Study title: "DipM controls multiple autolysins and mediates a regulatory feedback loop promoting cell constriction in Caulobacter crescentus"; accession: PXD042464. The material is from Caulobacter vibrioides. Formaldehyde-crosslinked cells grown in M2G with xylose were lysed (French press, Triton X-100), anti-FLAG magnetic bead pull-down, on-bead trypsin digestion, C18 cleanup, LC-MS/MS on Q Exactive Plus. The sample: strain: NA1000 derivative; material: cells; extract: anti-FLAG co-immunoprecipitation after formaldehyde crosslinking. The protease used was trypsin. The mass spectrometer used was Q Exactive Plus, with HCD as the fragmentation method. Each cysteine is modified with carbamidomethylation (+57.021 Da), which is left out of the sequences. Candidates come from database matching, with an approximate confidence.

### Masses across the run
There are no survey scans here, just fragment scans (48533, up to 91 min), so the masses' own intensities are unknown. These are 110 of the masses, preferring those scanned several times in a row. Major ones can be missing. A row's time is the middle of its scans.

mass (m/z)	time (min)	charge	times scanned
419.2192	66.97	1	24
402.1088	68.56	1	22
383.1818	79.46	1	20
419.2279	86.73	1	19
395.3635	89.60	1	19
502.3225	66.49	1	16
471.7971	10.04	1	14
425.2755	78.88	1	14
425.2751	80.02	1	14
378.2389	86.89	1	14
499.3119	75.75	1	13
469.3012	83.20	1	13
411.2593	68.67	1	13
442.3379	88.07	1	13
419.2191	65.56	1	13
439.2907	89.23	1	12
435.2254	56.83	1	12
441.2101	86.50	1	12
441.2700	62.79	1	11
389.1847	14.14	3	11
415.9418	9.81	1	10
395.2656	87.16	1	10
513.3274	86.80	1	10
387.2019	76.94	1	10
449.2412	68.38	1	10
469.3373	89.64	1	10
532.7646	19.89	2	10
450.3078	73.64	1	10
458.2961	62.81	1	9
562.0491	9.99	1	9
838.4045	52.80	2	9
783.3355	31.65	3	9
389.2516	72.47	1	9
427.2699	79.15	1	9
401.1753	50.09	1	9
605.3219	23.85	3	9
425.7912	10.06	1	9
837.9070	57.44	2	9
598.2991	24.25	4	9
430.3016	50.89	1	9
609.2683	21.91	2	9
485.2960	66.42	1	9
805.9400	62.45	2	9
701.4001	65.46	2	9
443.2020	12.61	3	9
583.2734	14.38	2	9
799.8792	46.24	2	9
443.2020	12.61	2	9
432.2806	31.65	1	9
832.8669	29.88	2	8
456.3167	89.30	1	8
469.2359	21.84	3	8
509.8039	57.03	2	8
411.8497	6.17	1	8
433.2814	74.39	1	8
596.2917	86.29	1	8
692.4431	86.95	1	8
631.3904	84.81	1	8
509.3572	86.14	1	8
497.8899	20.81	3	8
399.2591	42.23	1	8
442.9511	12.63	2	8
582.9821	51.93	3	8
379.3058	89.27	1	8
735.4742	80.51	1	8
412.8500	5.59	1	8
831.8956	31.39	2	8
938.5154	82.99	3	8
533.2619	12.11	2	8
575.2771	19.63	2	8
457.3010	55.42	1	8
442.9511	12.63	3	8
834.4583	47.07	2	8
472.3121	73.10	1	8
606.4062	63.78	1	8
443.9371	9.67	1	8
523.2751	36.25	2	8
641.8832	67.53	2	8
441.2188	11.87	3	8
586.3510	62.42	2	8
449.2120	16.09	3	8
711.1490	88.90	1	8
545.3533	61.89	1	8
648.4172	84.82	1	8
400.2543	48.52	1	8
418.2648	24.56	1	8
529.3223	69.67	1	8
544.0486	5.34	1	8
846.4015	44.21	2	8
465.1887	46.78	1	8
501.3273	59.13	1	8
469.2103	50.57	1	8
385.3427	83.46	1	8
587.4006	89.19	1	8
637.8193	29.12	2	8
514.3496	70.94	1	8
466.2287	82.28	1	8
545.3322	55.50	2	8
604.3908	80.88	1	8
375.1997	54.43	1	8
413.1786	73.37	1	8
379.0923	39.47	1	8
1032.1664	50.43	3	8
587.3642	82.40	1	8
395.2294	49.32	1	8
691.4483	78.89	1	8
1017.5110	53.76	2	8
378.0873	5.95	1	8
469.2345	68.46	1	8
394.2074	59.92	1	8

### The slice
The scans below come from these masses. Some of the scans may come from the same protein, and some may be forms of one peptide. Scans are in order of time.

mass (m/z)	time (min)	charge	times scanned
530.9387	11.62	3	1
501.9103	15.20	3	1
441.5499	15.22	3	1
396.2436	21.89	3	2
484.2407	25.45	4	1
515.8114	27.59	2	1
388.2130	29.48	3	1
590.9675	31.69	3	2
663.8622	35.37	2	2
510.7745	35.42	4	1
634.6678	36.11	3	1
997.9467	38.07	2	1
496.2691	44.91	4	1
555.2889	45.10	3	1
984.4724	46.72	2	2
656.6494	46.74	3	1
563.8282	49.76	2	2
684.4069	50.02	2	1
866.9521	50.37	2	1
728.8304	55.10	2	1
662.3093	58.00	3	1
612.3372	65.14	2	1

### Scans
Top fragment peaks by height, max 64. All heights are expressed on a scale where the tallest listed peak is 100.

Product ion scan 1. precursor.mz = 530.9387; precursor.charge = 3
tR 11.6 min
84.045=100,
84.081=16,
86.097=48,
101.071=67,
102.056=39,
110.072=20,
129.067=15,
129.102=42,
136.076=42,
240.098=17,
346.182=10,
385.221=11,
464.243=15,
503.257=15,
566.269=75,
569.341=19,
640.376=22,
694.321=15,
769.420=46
Candidate peptides: {"IVRAEAEQQGYNGR": "strong, 90%"}
Peak identities:
84.045=100 (imm(E-H2O)),
84.081=16 (?),
86.097=48 (imm(L/I)),
101.071=67 (imm(Q)),
102.056=39 (imm(E)),
110.072=20 (?),
129.067=15 (?),
129.102=42 (?),
136.076=42 (imm(Y)),
240.098=17 (?),
346.182=10 (y3),
385.221=11 (?),
464.243=15 (?),
503.257=15 (?),
566.269=75 (y5),
569.341=19 (b5),
640.376=22 (b6),
694.321=15 (y6),
769.420=46 (b7)

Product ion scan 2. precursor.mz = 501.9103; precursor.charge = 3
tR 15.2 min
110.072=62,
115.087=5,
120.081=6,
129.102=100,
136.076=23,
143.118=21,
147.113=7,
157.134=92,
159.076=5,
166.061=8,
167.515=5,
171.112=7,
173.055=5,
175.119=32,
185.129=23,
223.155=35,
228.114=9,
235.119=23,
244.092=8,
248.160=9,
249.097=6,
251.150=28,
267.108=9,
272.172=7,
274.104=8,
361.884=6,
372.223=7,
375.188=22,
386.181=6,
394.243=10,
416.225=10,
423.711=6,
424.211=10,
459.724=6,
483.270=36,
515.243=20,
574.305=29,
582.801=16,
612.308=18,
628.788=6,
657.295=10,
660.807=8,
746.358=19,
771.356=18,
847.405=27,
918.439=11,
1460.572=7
Candidate peptides: {"ALTGDQATGDHYVR": "strong, 90%"}
Peak identities:
110.072=62 (imm(H)),
115.087=5 (?),
120.081=6 (?),
129.102=100 (?),
136.076=23 (imm(Y)),
143.118=21 (?),
147.113=7 (?),
157.134=92 (a2),
159.076=5 (internal TG),
166.061=8 (?),
167.515=5 (?),
171.112=7 (?),
173.055=5 (internal GD),
175.119=32 (y1),
185.129=23 (b2),
223.155=35 (?),
228.114=9 (?),
235.119=23 (?),
244.092=8 (internal DQ),
248.160=9 (?),
249.097=6 (?),
251.150=28 (?),
267.108=9 (?),
272.172=7 (?),
274.104=8 (internal TGD),
361.884=6 (?),
372.223=7 (?),
375.188=22 (?),
386.181=6 (?),
394.243=10 (?),
416.225=10 (?),
423.711=6 (?),
424.211=10 (y7++),
459.724=6 (y8++),
483.270=36 (?),
515.243=20 (y9-NH3++),
574.305=29 (y4),
582.801=16 (?),
612.308=18 (?),
628.788=6 (?),
657.295=10 (?),
660.807=8 (?),
746.358=19 (y6),
771.356=18 (?),
847.405=27 (y7),
918.439=11 (y8),
1460.572=7 (?)

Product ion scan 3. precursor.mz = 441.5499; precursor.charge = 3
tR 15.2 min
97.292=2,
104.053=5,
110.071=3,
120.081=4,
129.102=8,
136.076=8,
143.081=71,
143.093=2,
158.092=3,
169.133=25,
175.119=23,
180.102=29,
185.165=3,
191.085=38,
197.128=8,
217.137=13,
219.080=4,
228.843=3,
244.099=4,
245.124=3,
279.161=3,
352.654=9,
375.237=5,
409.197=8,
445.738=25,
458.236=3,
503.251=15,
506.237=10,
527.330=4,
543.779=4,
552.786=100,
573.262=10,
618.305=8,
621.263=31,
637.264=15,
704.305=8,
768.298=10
Candidate peptides: {"SMVDRETEISR": "very strong, 99%"}
Peak identities:
97.292=2 (?),
104.053=5 (imm(M)),
110.071=3 (?),
120.081=4 (?),
129.102=8 (?),
136.076=8 (?),
143.081=71 (?),
143.093=2 (?),
158.092=3 (y1-NH3),
169.133=25 (?),
175.119=23 (y1),
180.102=29 (?),
185.165=3 (?),
191.085=38 (a2),
197.128=8 (?),
217.137=13 (?),
219.080=4 (b2),
228.843=3 (?),
244.099=4 (?),
245.124=3 (y2-NH3),
279.161=3 (?),
352.654=9 (?),
375.237=5 (y3),
409.197=8 (?),
445.738=25 (y7++),
458.236=3 (?),
503.251=15 (y8++),
506.237=10 (?),
527.330=4 (?),
543.779=4 (y9-H2O++),
552.786=100 (y9++),
573.262=10 (?),
618.305=8 (y10++),
621.263=31 (?),
637.264=15 (?),
704.305=8 (?),
768.298=10 (?)

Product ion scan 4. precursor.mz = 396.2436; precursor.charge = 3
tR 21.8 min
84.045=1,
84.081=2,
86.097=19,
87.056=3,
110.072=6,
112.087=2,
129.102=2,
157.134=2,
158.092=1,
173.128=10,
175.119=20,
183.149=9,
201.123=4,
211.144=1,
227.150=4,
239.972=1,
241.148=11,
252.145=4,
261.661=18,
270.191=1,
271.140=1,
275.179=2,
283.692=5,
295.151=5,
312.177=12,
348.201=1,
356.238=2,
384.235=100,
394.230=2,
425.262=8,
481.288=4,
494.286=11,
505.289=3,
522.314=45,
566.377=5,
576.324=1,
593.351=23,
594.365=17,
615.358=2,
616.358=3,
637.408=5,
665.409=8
Candidate peptides: {"RINPLAPIHR": "very strong, 99%"}
Peak identities:
84.045=1 (?),
84.081=2 (?),
86.097=19 (imm(L/I)),
87.056=3 (imm(N)),
110.072=6 (imm(H)),
112.087=2 (imm(R-NH3)),
129.102=2 (?),
157.134=2 (?),
158.092=1 (y1-NH3),
173.128=10 (?),
175.119=20 (y1),
183.149=9 (internal PL-CO),
201.123=4 (?),
211.144=1 (internal PL),
227.150=4 (?),
239.972=1 (?),
241.148=11 (b4++),
252.145=4 (?),
261.661=18 (y4++),
270.191=1 (b2),
271.140=1 (?),
275.179=2 (?),
283.692=5 (?),
295.151=5 (y2-NH3),
312.177=12 (y2),
348.201=1 (internal PIH),
356.238=2 (a3),
384.235=100 (b3),
394.230=2 (?),
425.262=8 (y3),
481.288=4 (b4),
494.286=11 (?),
505.289=3 (y4-NH3),
522.314=45 (y4),
566.377=5 (?),
576.324=1 (y5-NH3),
593.351=23 (y5),
594.365=17 (?),
615.358=2 (?),
616.358=3 (?),
637.408=5 (?),
665.409=8 (b6)

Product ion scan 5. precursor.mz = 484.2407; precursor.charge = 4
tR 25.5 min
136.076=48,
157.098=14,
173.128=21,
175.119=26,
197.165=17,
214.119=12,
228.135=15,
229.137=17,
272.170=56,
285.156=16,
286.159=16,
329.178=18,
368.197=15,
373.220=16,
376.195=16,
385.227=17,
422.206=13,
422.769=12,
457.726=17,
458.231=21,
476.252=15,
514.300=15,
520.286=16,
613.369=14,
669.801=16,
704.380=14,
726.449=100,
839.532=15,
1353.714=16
Candidate peptides: {"KFAELSNETAGEHFTPR": "very strong, 99%"}
Peak identities:
136.076=48 (?),
157.098=14 (?),
173.128=21 (?),
175.119=26 (y1),
197.165=17 (?),
214.119=12 (?),
228.135=15 (?),
229.137=17 (?),
272.170=56 (y2),
285.156=16 (?),
286.159=16 (?),
329.178=18 (y5++),
368.197=15 (?),
373.220=16 (y3),
376.195=16 (?),
385.227=17 (?),
422.206=13 (y7++),
422.769=12 (?),
457.726=17 (y8++),
458.231=21 (b4-H2O),
476.252=15 (b4),
514.300=15 (?),
520.286=16 (y4),
613.369=14 (?),
669.801=16 (?),
704.380=14 (?),
726.449=100 (?),
839.532=15 (?),
1353.714=16 (?)

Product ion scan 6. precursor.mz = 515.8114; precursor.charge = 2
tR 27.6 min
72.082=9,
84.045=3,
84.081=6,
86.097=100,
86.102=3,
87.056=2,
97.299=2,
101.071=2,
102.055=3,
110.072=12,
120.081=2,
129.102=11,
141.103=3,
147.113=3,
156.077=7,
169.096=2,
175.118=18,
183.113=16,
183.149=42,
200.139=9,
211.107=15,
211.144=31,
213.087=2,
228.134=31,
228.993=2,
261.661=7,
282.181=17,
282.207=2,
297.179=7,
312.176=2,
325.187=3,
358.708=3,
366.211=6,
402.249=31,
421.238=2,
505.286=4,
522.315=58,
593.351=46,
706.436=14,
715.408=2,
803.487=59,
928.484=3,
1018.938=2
Compared with scan 4, this peptide measures about 156.10 Da lighter. Recurring here: that scan's y1, y2, y4, y4++ and y5. Moved by the same mass: that scan's b3 to 228.134 (b2 here), b4 to 325.187 (b3 here).
Candidate peptides: {"INPLAPIHR": "very strong, 99%"}
Peak identities:
72.082=9 (?),
84.045=3 (?),
84.081=6 (?),
86.097=100 (imm(L/I)),
86.102=3 (?),
87.056=2 (imm(N)),
97.299=2 (?),
101.071=2 (?),
102.055=3 (?),
110.072=12 (imm(H)),
120.081=2 (?),
129.102=11 (?),
141.103=3 (internal AP-CO),
147.113=3 (?),
156.077=7 (?),
169.096=2 (internal AP),
175.118=18 (y1),
183.113=16 (?),
183.149=42 (internal PL-CO),
200.139=9 (a2),
211.107=15 (b2-NH3),
211.144=31 (internal PL),
213.087=2 (?),
228.134=31 (b2),
228.993=2 (?),
261.661=7 (y4++),
282.181=17 (internal PLA),
282.207=2 (?),
297.179=7 (y5++),
312.176=2 (y2),
325.187=3 (b3),
358.708=3 (?),
366.211=6 (?),
402.249=31 (y7++),
421.238=2 (?),
505.286=4 (y4-NH3),
522.315=58 (y4),
593.351=46 (y5),
706.436=14 (y6),
715.408=2 (?),
803.487=59 (y7),
928.484=3 (?),
1018.938=2 (?)

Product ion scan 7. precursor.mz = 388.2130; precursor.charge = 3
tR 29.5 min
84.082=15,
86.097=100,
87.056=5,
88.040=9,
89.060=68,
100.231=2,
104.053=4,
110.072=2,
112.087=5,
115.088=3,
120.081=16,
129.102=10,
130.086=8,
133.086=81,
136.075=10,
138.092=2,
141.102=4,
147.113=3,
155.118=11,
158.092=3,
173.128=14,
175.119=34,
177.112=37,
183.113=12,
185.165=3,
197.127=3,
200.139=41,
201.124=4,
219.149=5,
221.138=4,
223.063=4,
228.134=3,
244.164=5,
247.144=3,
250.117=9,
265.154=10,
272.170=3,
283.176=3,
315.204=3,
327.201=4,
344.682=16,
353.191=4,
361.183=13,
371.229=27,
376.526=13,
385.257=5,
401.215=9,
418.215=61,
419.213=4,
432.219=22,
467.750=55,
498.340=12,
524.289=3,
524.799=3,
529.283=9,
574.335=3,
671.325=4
Candidate peptides: {"NLVFMRPER via the M+1 peak": "very strong, 99%"}
Peak identities:
84.082=15 (?),
86.097=100 (imm(L/I)),
87.056=5 (a1),
88.040=9 (?),
89.060=68 (?),
100.231=2 (?),
104.053=4 (imm(M)),
110.072=2 (?),
112.087=5 (imm(R-NH3)),
115.088=3 (?),
120.081=16 (imm(F)),
129.102=10 (?),
130.086=8 (?),
133.086=81 (?),
136.075=10 (?),
138.092=2 (?),
141.102=4 (?),
147.113=3 (?),
155.118=11 (?),
158.092=3 (y1-NH3),
173.128=14 (?),
175.119=34 (y1),
177.112=37 (?),
183.113=12 (?),
185.165=3 (?),
197.127=3 (?),
200.139=41 (a2),
201.124=4 (?),
219.149=5 (internal VF-CO),
221.138=4 (?),
223.063=4 (?),
228.134=3 (b2),
244.164=5 (?),
247.144=3 (internal VF),
250.117=9 (?),
265.154=10 (?),
272.170=3 (?),
283.176=3 (?),
315.204=3 (?),
327.201=4 (b3),
344.682=16 (y5++),
353.191=4 (?),
361.183=13 (?),
371.229=27 (?),
376.526=13 (?),
385.257=5 (?),
401.215=9 (y3),
418.215=61 (y6++),
419.213=4 (?),
432.219=22 (?),
467.750=55 (y7++),
498.340=12 (?),
524.289=3 (y8++),
524.799=3 (?),
529.283=9 (?),
574.335=3 (?),
671.325=4 (y5-NH3)

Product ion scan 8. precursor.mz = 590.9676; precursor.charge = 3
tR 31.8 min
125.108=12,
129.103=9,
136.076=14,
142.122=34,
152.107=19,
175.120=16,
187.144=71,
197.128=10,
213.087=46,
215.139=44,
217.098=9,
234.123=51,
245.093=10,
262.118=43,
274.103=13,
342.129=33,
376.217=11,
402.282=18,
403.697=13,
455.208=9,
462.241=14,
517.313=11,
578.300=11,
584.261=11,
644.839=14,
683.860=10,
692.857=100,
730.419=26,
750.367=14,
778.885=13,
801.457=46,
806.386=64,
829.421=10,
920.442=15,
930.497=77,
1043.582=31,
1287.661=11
Candidate peptides: {"LTGDPDEIEANVDKVR": "very strong, 99%"}
Peak identities:
125.108=12 (?),
129.103=9 (?),
136.076=14 (?),
142.122=34 (?),
152.107=19 (?),
175.120=16 (y1),
187.144=71 (a2),
197.128=10 (b2-H2O),
213.087=46 (internal DP),
215.139=44 (b2),
217.098=9 (?),
234.123=51 (?),
245.093=10 (?),
262.118=43 (?),
274.103=13 (internal TGD),
342.129=33 (internal PDE),
376.217=11 (?),
402.282=18 (y3),
403.697=13 (?),
455.208=9 (?),
462.241=14 (?),
517.313=11 (y4),
578.300=11 (y10-NH3++),
584.261=11 (?),
644.839=14 (?),
683.860=10 (y12-H2O++),
692.857=100 (y12++),
730.419=26 (y6),
750.367=14 (y13++),
778.885=13 (y14++),
801.457=46 (y7),
806.386=64 (?),
829.421=10 (y15++),
920.442=15 (?),
930.497=77 (y8),
1043.582=31 (y9),
1287.661=11 (y11)

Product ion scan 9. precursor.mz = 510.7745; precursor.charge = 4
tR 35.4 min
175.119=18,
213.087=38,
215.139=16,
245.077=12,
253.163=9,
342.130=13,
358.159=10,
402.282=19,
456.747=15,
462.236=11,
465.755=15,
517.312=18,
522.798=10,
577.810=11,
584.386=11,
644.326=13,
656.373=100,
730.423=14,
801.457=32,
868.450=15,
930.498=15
Against scan 8, the neutral mass is about 269.19 Da heavier. Recurring here: that scan's y1, y3, y4, y6, y7 and y8.
Candidate peptides: {"IRLTGDPDEIEANVDKVR": "very strong, 99%"}
Peak identities:
175.119=18 (y1),
213.087=38 (internal DP),
215.139=16 (internal LT),
245.077=12 (internal DE),
253.163=9 (b2-NH3),
342.130=13 (internal PDE),
358.159=10 (internal DEI),
402.282=19 (y3),
456.747=15 (y8-H2O++),
462.236=11 (y12+++),
465.755=15 (y8++),
517.312=18 (y4),
522.798=10 (?),
577.810=11 (y10-H2O++),
584.386=11 (?),
644.326=13 (y11++),
656.373=100 (b6),
730.423=14 (y6),
801.457=32 (y7),
868.450=15 (b8),
930.498=15 (y8)

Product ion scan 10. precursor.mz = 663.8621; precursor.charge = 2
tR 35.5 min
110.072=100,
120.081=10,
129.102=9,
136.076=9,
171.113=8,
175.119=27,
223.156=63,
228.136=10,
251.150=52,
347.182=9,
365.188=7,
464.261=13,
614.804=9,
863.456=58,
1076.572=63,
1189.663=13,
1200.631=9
Candidate peptides: {"HLNVPSIYVER": "very strong, 99%"}
Peak identities:
110.072=100 (imm(H)),
120.081=10 (?),
129.102=9 (?),
136.076=9 (imm(Y)),
171.113=8 (?),
175.119=27 (y1),
223.156=63 (a2),
228.136=10 (internal LN),
251.150=52 (b2),
347.182=9 (b3-H2O),
365.188=7 (b3),
464.261=13 (b4),
614.804=9 (?),
863.456=58 (y7),
1076.572=63 (y9),
1189.663=13 (y10),
1200.631=9 (?)

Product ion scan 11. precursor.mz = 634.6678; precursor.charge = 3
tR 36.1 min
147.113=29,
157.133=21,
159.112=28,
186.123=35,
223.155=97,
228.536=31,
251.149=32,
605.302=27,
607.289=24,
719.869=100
Candidate peptides: {"HLNVPSIYVEREGGGFK": "weak, 60%"}
Peak identities:
147.113=29 (y1),
157.133=21 (?),
159.112=28 (?),
186.123=35 (?),
223.155=97 (a2),
228.536=31 (?),
251.149=32 (b2),
605.302=27 (?),
607.289=24 (?),
719.869=100 (y13++)

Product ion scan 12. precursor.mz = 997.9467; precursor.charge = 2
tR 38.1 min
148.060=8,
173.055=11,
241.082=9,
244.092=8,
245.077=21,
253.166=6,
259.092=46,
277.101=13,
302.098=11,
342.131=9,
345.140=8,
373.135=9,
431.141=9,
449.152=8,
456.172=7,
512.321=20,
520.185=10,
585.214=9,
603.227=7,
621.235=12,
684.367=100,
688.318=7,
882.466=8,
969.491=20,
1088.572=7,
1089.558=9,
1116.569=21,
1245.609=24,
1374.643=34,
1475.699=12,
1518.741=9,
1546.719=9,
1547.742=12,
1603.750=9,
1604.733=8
Candidate peptides: {"LRLEGDPTSFEETAGDEE": "very strong, 99%"}
Peak identities:
148.060=8 (y1),
173.055=11 (internal GD),
241.082=9 (?),
244.092=8 (internal AGD),
245.077=21 (internal DE),
253.166=6 (b2-NH3),
259.092=46 (y2-H2O),
277.101=13 (y2),
302.098=11 (internal EGD),
342.131=9 (?),
345.140=8 (internal TAGD),
373.135=9 (internal AGDE),
431.141=9 (y4-H2O),
449.152=8 (y4),
456.172=7 (?),
512.321=20 (b4),
520.185=10 (y5),
585.214=9 (?),
603.227=7 (y6-H2O),
621.235=12 (y6),
684.367=100 (b6),
688.318=7 (?),
882.466=8 (b8),
969.491=20 (b9),
1088.572=7 (a10),
1089.558=9 (?),
1116.569=21 (b10),
1245.609=24 (b11),
1374.643=34 (b12),
1475.699=12 (b13),
1518.741=9 (a14),
1546.719=9 (b14),
1547.742=12 (?),
1603.750=9 (b15),
1604.733=8 (?)

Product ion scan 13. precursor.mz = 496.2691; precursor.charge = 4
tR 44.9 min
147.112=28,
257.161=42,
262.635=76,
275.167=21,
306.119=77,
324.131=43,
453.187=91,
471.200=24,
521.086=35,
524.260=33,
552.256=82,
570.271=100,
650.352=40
Candidate peptides: {"EGHFVLSSGLHSPVFLQK": "strong, 90%"}
Peak identities:
147.112=28 (y1),
257.161=42 (y2-H2O),
262.635=76 (?),
275.167=21 (y2),
306.119=77 (b3-H2O),
324.131=43 (b3),
453.187=91 (b4-H2O),
471.200=24 (b4),
521.086=35 (?),
524.260=33 (?),
552.256=82 (b5-H2O),
570.271=100 (b5),
650.352=40 (y12++)

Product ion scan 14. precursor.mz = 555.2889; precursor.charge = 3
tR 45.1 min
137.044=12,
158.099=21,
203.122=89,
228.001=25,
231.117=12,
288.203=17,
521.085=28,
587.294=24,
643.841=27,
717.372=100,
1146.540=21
Candidate peptides: {"MVFIGRDLDEAELR": "strong, 90%"}
Peak identities:
137.044=12 (?),
158.099=21 (?),
203.122=89 (a2),
228.001=25 (?),
231.117=12 (b2),
288.203=17 (y2),
521.085=28 (?),
587.294=24 (y10++),
643.841=27 (y11++),
717.372=100 (y12++),
1146.540=21 (?)

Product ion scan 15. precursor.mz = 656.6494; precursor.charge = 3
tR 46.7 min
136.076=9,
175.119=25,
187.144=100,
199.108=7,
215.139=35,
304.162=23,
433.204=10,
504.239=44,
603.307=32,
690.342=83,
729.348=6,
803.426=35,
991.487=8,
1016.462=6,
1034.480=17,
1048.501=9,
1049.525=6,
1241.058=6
Candidate peptides: {"TIYDPTAGTGGMLSVAEER": "very strong, 99%"}
Peak identities:
136.076=9 (imm(Y)),
175.119=25 (y1),
187.144=100 (a2),
199.108=7 (internal PT),
215.139=35 (b2),
304.162=23 (y2),
433.204=10 (y3),
504.239=44 (y4),
603.307=32 (y5),
690.342=83 (y6),
729.348=6 (?),
803.426=35 (y7),
991.487=8 (y9),
1016.462=6 (b11-H2O),
1034.480=17 (b11),
1048.501=9 (y10),
1049.525=6 (?),
1241.058=6 (?)

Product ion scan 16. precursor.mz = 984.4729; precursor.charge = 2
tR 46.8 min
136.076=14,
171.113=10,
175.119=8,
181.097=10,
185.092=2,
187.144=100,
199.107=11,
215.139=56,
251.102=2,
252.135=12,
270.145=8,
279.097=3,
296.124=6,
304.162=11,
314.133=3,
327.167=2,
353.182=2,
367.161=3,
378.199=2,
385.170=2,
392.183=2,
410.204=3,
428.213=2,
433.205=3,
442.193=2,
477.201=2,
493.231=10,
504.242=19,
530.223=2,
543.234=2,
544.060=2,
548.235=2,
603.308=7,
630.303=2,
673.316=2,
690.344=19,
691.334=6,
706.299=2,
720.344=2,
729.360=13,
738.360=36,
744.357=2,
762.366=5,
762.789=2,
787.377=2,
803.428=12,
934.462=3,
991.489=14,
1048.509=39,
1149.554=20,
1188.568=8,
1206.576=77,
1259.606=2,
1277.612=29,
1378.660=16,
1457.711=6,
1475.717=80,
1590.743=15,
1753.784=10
Same neutral mass as scan 15, at another charge and at about the same time. Shared peaks include that scan's y2, y3, y4, y5, y6, y7, y9 and y10.
Candidate peptides: {"TIYDPTAGTGGMLSVAEER": "very strong, 99%"}
Peak identities:
136.076=14 (imm(Y)),
171.113=10 (internal VA),
175.119=8 (y1),
181.097=10 (internal PT-H2O),
185.092=2 (?),
187.144=100 (a2),
199.107=11 (internal PT),
215.139=56 (b2),
251.102=2 (internal YD-CO),
252.135=12 (internal PTA-H2O),
270.145=8 (internal PTA),
279.097=3 (internal YD),
296.124=6 (internal DPT-H2O),
304.162=11 (y2),
314.133=3 (internal DPT),
327.167=2 (internal PTAG),
353.182=2 (?),
367.161=3 (?),
378.199=2 (b3),
385.170=2 (internal DPTA),
392.183=2 (internal IYD),
410.204=3 (?),
428.213=2 (internal PTAGT),
433.205=3 (y3),
442.193=2 (?),
477.201=2 (internal YDPT),
493.231=10 (b4),
504.242=19 (y4),
530.223=2 (?),
543.234=2 (?),
544.060=2 (?),
548.235=2 (?),
603.308=7 (y5),
630.303=2 (y13-H2O++),
673.316=2 (b6-H2O),
690.344=19 (y6),
691.334=6 (b6),
706.299=2 (?),
720.344=2 (?),
729.360=13 (y15-H2O++),
738.360=36 (y15++),
744.357=2 (b7-H2O),
762.366=5 (b7),
762.789=2 (?),
787.377=2 (?),
803.428=12 (y7),
934.462=3 (y8),
991.489=14 (y9),
1048.509=39 (y10),
1149.554=20 (y11),
1188.568=8 (y12-H2O),
1206.576=77 (y12),
1259.606=2 (y13-H2O),
1277.612=29 (y13),
1378.660=16 (y14),
1457.711=6 (y15-H2O),
1475.717=80 (y15),
1590.743=15 (y16),
1753.784=10 (y17)

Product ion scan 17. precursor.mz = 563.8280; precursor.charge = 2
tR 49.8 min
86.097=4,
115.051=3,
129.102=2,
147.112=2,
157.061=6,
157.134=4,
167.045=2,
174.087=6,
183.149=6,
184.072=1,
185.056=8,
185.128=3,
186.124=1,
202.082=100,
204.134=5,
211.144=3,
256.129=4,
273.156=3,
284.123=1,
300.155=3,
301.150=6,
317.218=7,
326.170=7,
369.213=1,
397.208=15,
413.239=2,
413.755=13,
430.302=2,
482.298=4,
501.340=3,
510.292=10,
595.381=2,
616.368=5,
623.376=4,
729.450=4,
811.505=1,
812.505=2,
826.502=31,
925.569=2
Candidate peptides: {"SNVPLDAILGK": "very strong, 99%"}
Peak identities:
86.097=4 (imm(L/I)),
115.051=3 (?),
129.102=2 (y1-H2O),
147.112=2 (y1),
157.061=6 (?),
157.134=4 (internal AI-CO),
167.045=2 (?),
174.087=6 (a2),
183.149=6 (internal PL-CO),
184.072=1 (b2-H2O),
185.056=8 (b2-NH3),
185.128=3 (internal AI),
186.124=1 (y2-H2O),
202.082=100 (b2),
204.134=5 (y2),
211.144=3 (internal PL),
256.129=4 (?),
273.156=3 (a3),
284.123=1 (b3-NH3),
300.155=3 (internal LDA),
301.150=6 (b3),
317.218=7 (y3),
326.170=7 (internal PLD),
369.213=1 (?),
397.208=15 (internal PLDA),
413.239=2 (internal LDAI),
413.755=13 (y8++),
430.302=2 (y4),
482.298=4 (?),
501.340=3 (y5),
510.292=10 (internal PLDAI),
595.381=2 (?),
616.368=5 (y6),
623.376=4 (internal PLDAIL),
729.450=4 (y7),
811.505=1 (?),
812.505=2 (?),
826.502=31 (y8),
925.569=2 (y9)

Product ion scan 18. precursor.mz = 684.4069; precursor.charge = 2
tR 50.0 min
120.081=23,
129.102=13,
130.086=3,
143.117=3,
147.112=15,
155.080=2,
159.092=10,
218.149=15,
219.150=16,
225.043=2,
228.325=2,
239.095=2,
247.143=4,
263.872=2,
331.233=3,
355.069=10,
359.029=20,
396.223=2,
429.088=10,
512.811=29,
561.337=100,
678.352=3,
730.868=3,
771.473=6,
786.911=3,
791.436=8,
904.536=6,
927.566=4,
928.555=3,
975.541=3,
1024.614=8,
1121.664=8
Candidate peptides: {"FVPPGVAQQLLAK": "very strong, 99%"}
Peak identities:
120.081=23 (imm(F)),
129.102=13 (y1-H2O),
130.086=3 (y1-NH3),
143.117=3 (?),
147.112=15 (y1),
155.080=2 (internal PG),
159.092=10 (?),
218.149=15 (y2),
219.150=16 (a2),
225.043=2 (?),
228.325=2 (?),
239.095=2 (?),
247.143=4 (b2),
263.872=2 (?),
331.233=3 (y3),
355.069=10 (?),
359.029=20 (?),
396.223=2 (?),
429.088=10 (?),
512.811=29 (y10++),
561.337=100 (y11++),
678.352=3 (?),
730.868=3 (?),
771.473=6 (y7),
786.911=3 (?),
791.436=8 (?),
904.536=6 (?),
927.566=4 (y9),
928.555=3 (?),
975.541=3 (?),
1024.614=8 (y10),
1121.664=8 (y11)

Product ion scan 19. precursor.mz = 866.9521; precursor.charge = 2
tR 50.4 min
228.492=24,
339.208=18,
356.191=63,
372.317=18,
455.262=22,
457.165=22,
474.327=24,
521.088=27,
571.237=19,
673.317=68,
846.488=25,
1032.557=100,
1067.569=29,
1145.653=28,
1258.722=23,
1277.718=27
Candidate peptides: {"DSNGTLLADGDTVTLIK": "strong, 90%"}
Peak identities:
228.492=24 (?),
339.208=18 (?),
356.191=63 (?),
372.317=18 (?),
455.262=22 (?),
457.165=22 (b5-H2O),
474.327=24 (y4),
521.088=27 (?),
571.237=19 (b6-NH3),
673.317=68 (?),
846.488=25 (y8),
1032.557=100 (y10),
1067.569=29 (?),
1145.653=28 (y11),
1258.722=23 (y12),
1277.718=27 (?)

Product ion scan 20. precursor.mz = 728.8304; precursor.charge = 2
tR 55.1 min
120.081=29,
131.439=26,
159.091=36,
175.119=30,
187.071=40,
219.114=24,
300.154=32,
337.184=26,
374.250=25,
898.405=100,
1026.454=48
Candidate peptides: {"EGLMQAFDDFQR": "strong, 90%"}
Peak identities:
120.081=29 (imm(F)),
131.439=26 (?),
159.091=36 (?),
175.119=30 (y1),
187.071=40 (b2),
219.114=24 (internal AF),
300.154=32 (b3),
337.184=26 (?),
374.250=25 (?),
898.405=100 (y7),
1026.454=48 (y8)

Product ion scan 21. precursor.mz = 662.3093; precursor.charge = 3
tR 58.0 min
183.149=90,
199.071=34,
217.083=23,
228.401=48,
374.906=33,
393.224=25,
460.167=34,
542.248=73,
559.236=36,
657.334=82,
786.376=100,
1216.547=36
Candidate peptides: {"DTENVPLSEDVETYFAR": "strong, 90%"}
Peak identities:
183.149=90 (?),
199.071=34 (b2-H2O),
217.083=23 (b2),
228.401=48 (?),
374.906=33 (?),
393.224=25 (y3),
460.167=34 (b4),
542.248=73 (internal PLSED),
559.236=36 (b5),
657.334=82 (y5),
786.376=100 (y6),
1216.547=36 (y10)

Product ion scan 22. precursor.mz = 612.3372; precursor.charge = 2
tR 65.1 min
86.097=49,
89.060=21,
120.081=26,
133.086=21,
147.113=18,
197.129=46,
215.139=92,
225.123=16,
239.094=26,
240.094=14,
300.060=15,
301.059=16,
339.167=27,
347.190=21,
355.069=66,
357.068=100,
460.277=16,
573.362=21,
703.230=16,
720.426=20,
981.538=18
Candidate peptides: {"EINFFLLAEK": "very strong, 99%"}
Peak identities:
86.097=49 (imm(L/I)),
89.060=21 (?),
120.081=26 (imm(F)),
133.086=21 (?),
147.113=18 (y1),
197.129=46 (?),
215.139=92 (a2),
225.123=16 (b2-H2O),
239.094=26 (?),
240.094=14 (?),
300.060=15 (?),
301.059=16 (?),
339.167=27 (b3-H2O),
347.190=21 (y3),
355.069=66 (?),
357.068=100 (?),
460.277=16 (y4),
573.362=21 (y5),
703.230=16 (?),
720.426=20 (y6),
981.538=18 (y8)

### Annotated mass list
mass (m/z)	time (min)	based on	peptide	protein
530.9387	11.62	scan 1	IVRAEAEQQGYNGR	site-specific DNA-methyltransferase (adenine-specific) (A0A0H3C6A9)
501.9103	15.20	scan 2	ALTGDQATGDHYVR	phyR
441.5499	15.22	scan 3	SMVDRETEISR	ppc
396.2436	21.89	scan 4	RINPLAPIHR	Low-affinity zinc transport protein (A0A0H3C3B1)
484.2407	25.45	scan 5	KFAELSNETAGEHFTPR	site-specific DNA-methyltransferase (adenine-specific) (A0A0H3C6A9)
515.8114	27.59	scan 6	INPLAPIHR	Low-affinity zinc transport protein (A0A0H3C3B1)
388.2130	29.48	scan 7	NLVFMRPER via the M+1 peak	pyrE
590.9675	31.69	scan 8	LTGDPDEIEANVDKVR	Alkylphosphonate utilization operon protein PhnA (A0A0H3CBE6)
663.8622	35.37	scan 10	HLNVPSIYVER	pyrE
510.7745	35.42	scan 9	IRLTGDPDEIEANVDKVR	Alkylphosphonate utilization operon protein PhnA (A0A0H3CBE6)
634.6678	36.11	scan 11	HLNVPSIYVEREGGGFK (uncertain)	pyrE, if the peptide is right
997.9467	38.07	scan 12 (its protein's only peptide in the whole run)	LRLEGDPTSFEETAGDEE	DUF3253 domain-containing protein (A0A0H3ICZ1) (rests on one peptide)
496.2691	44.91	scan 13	EGHFVLSSGLHSPVFLQK	pyrE
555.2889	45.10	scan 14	MVFIGRDLDEAELR	Low-affinity zinc transport protein (A0A0H3C3B1)
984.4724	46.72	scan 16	TIYDPTAGTGGMLSVAEER	site-specific DNA-methyltransferase (adenine-specific) (A0A0H3C6A9)
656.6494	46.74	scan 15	TIYDPTAGTGGMLSVAEER	site-specific DNA-methyltransferase (adenine-specific) (A0A0H3C6A9)
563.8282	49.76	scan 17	SNVPLDAILGK	Low-affinity zinc transport protein (A0A0H3C3B1)
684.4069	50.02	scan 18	FVPPGVAQQLLAK	coaD
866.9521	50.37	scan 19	DSNGTLLADGDTVTLIK	Alkylphosphonate utilization operon protein PhnA (A0A0H3CBE6)
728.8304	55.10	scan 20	EGLMQAFDDFQR	CC_0481
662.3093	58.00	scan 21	DTENVPLSEDVETYFAR	site-specific DNA-methyltransferase (adenine-specific) (A0A0H3C6A9)
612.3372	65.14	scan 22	EINFFLLAEK	engB

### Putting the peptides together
- Scans 1, 5, 15, 16 and 21: 4 peptides of site-specific DNA-methyltransferase (adenine-specific) (CCNA_00656, A0A0H3C6A9). These scans cover residues 163-179, 205-223, 297-310 and 535-551 of its 611 residues.
- Scans 4, 6, 14 and 17: 4 peptides of Low-affinity zinc transport protein (CCNA_00323, A0A0H3C3B1). These scans cover residues 180-189, 193-203 and 344-357 of its 365 residues.
- Scans 7, 10 and 13: 3 peptides of Orotate phosphoribosyltransferase (pyrE, B8H621). These scans cover residues 18-44 and 83-93 of its 194 residues. Scan 11 may belong here too.
- Scans 8, 9 and 19: 3 peptides of Alkylphosphonate utilization operon protein PhnA (CCNA_03100, A0A0H3CBE6). These scans cover residues 7-23 and 44-61 of its 73 residues.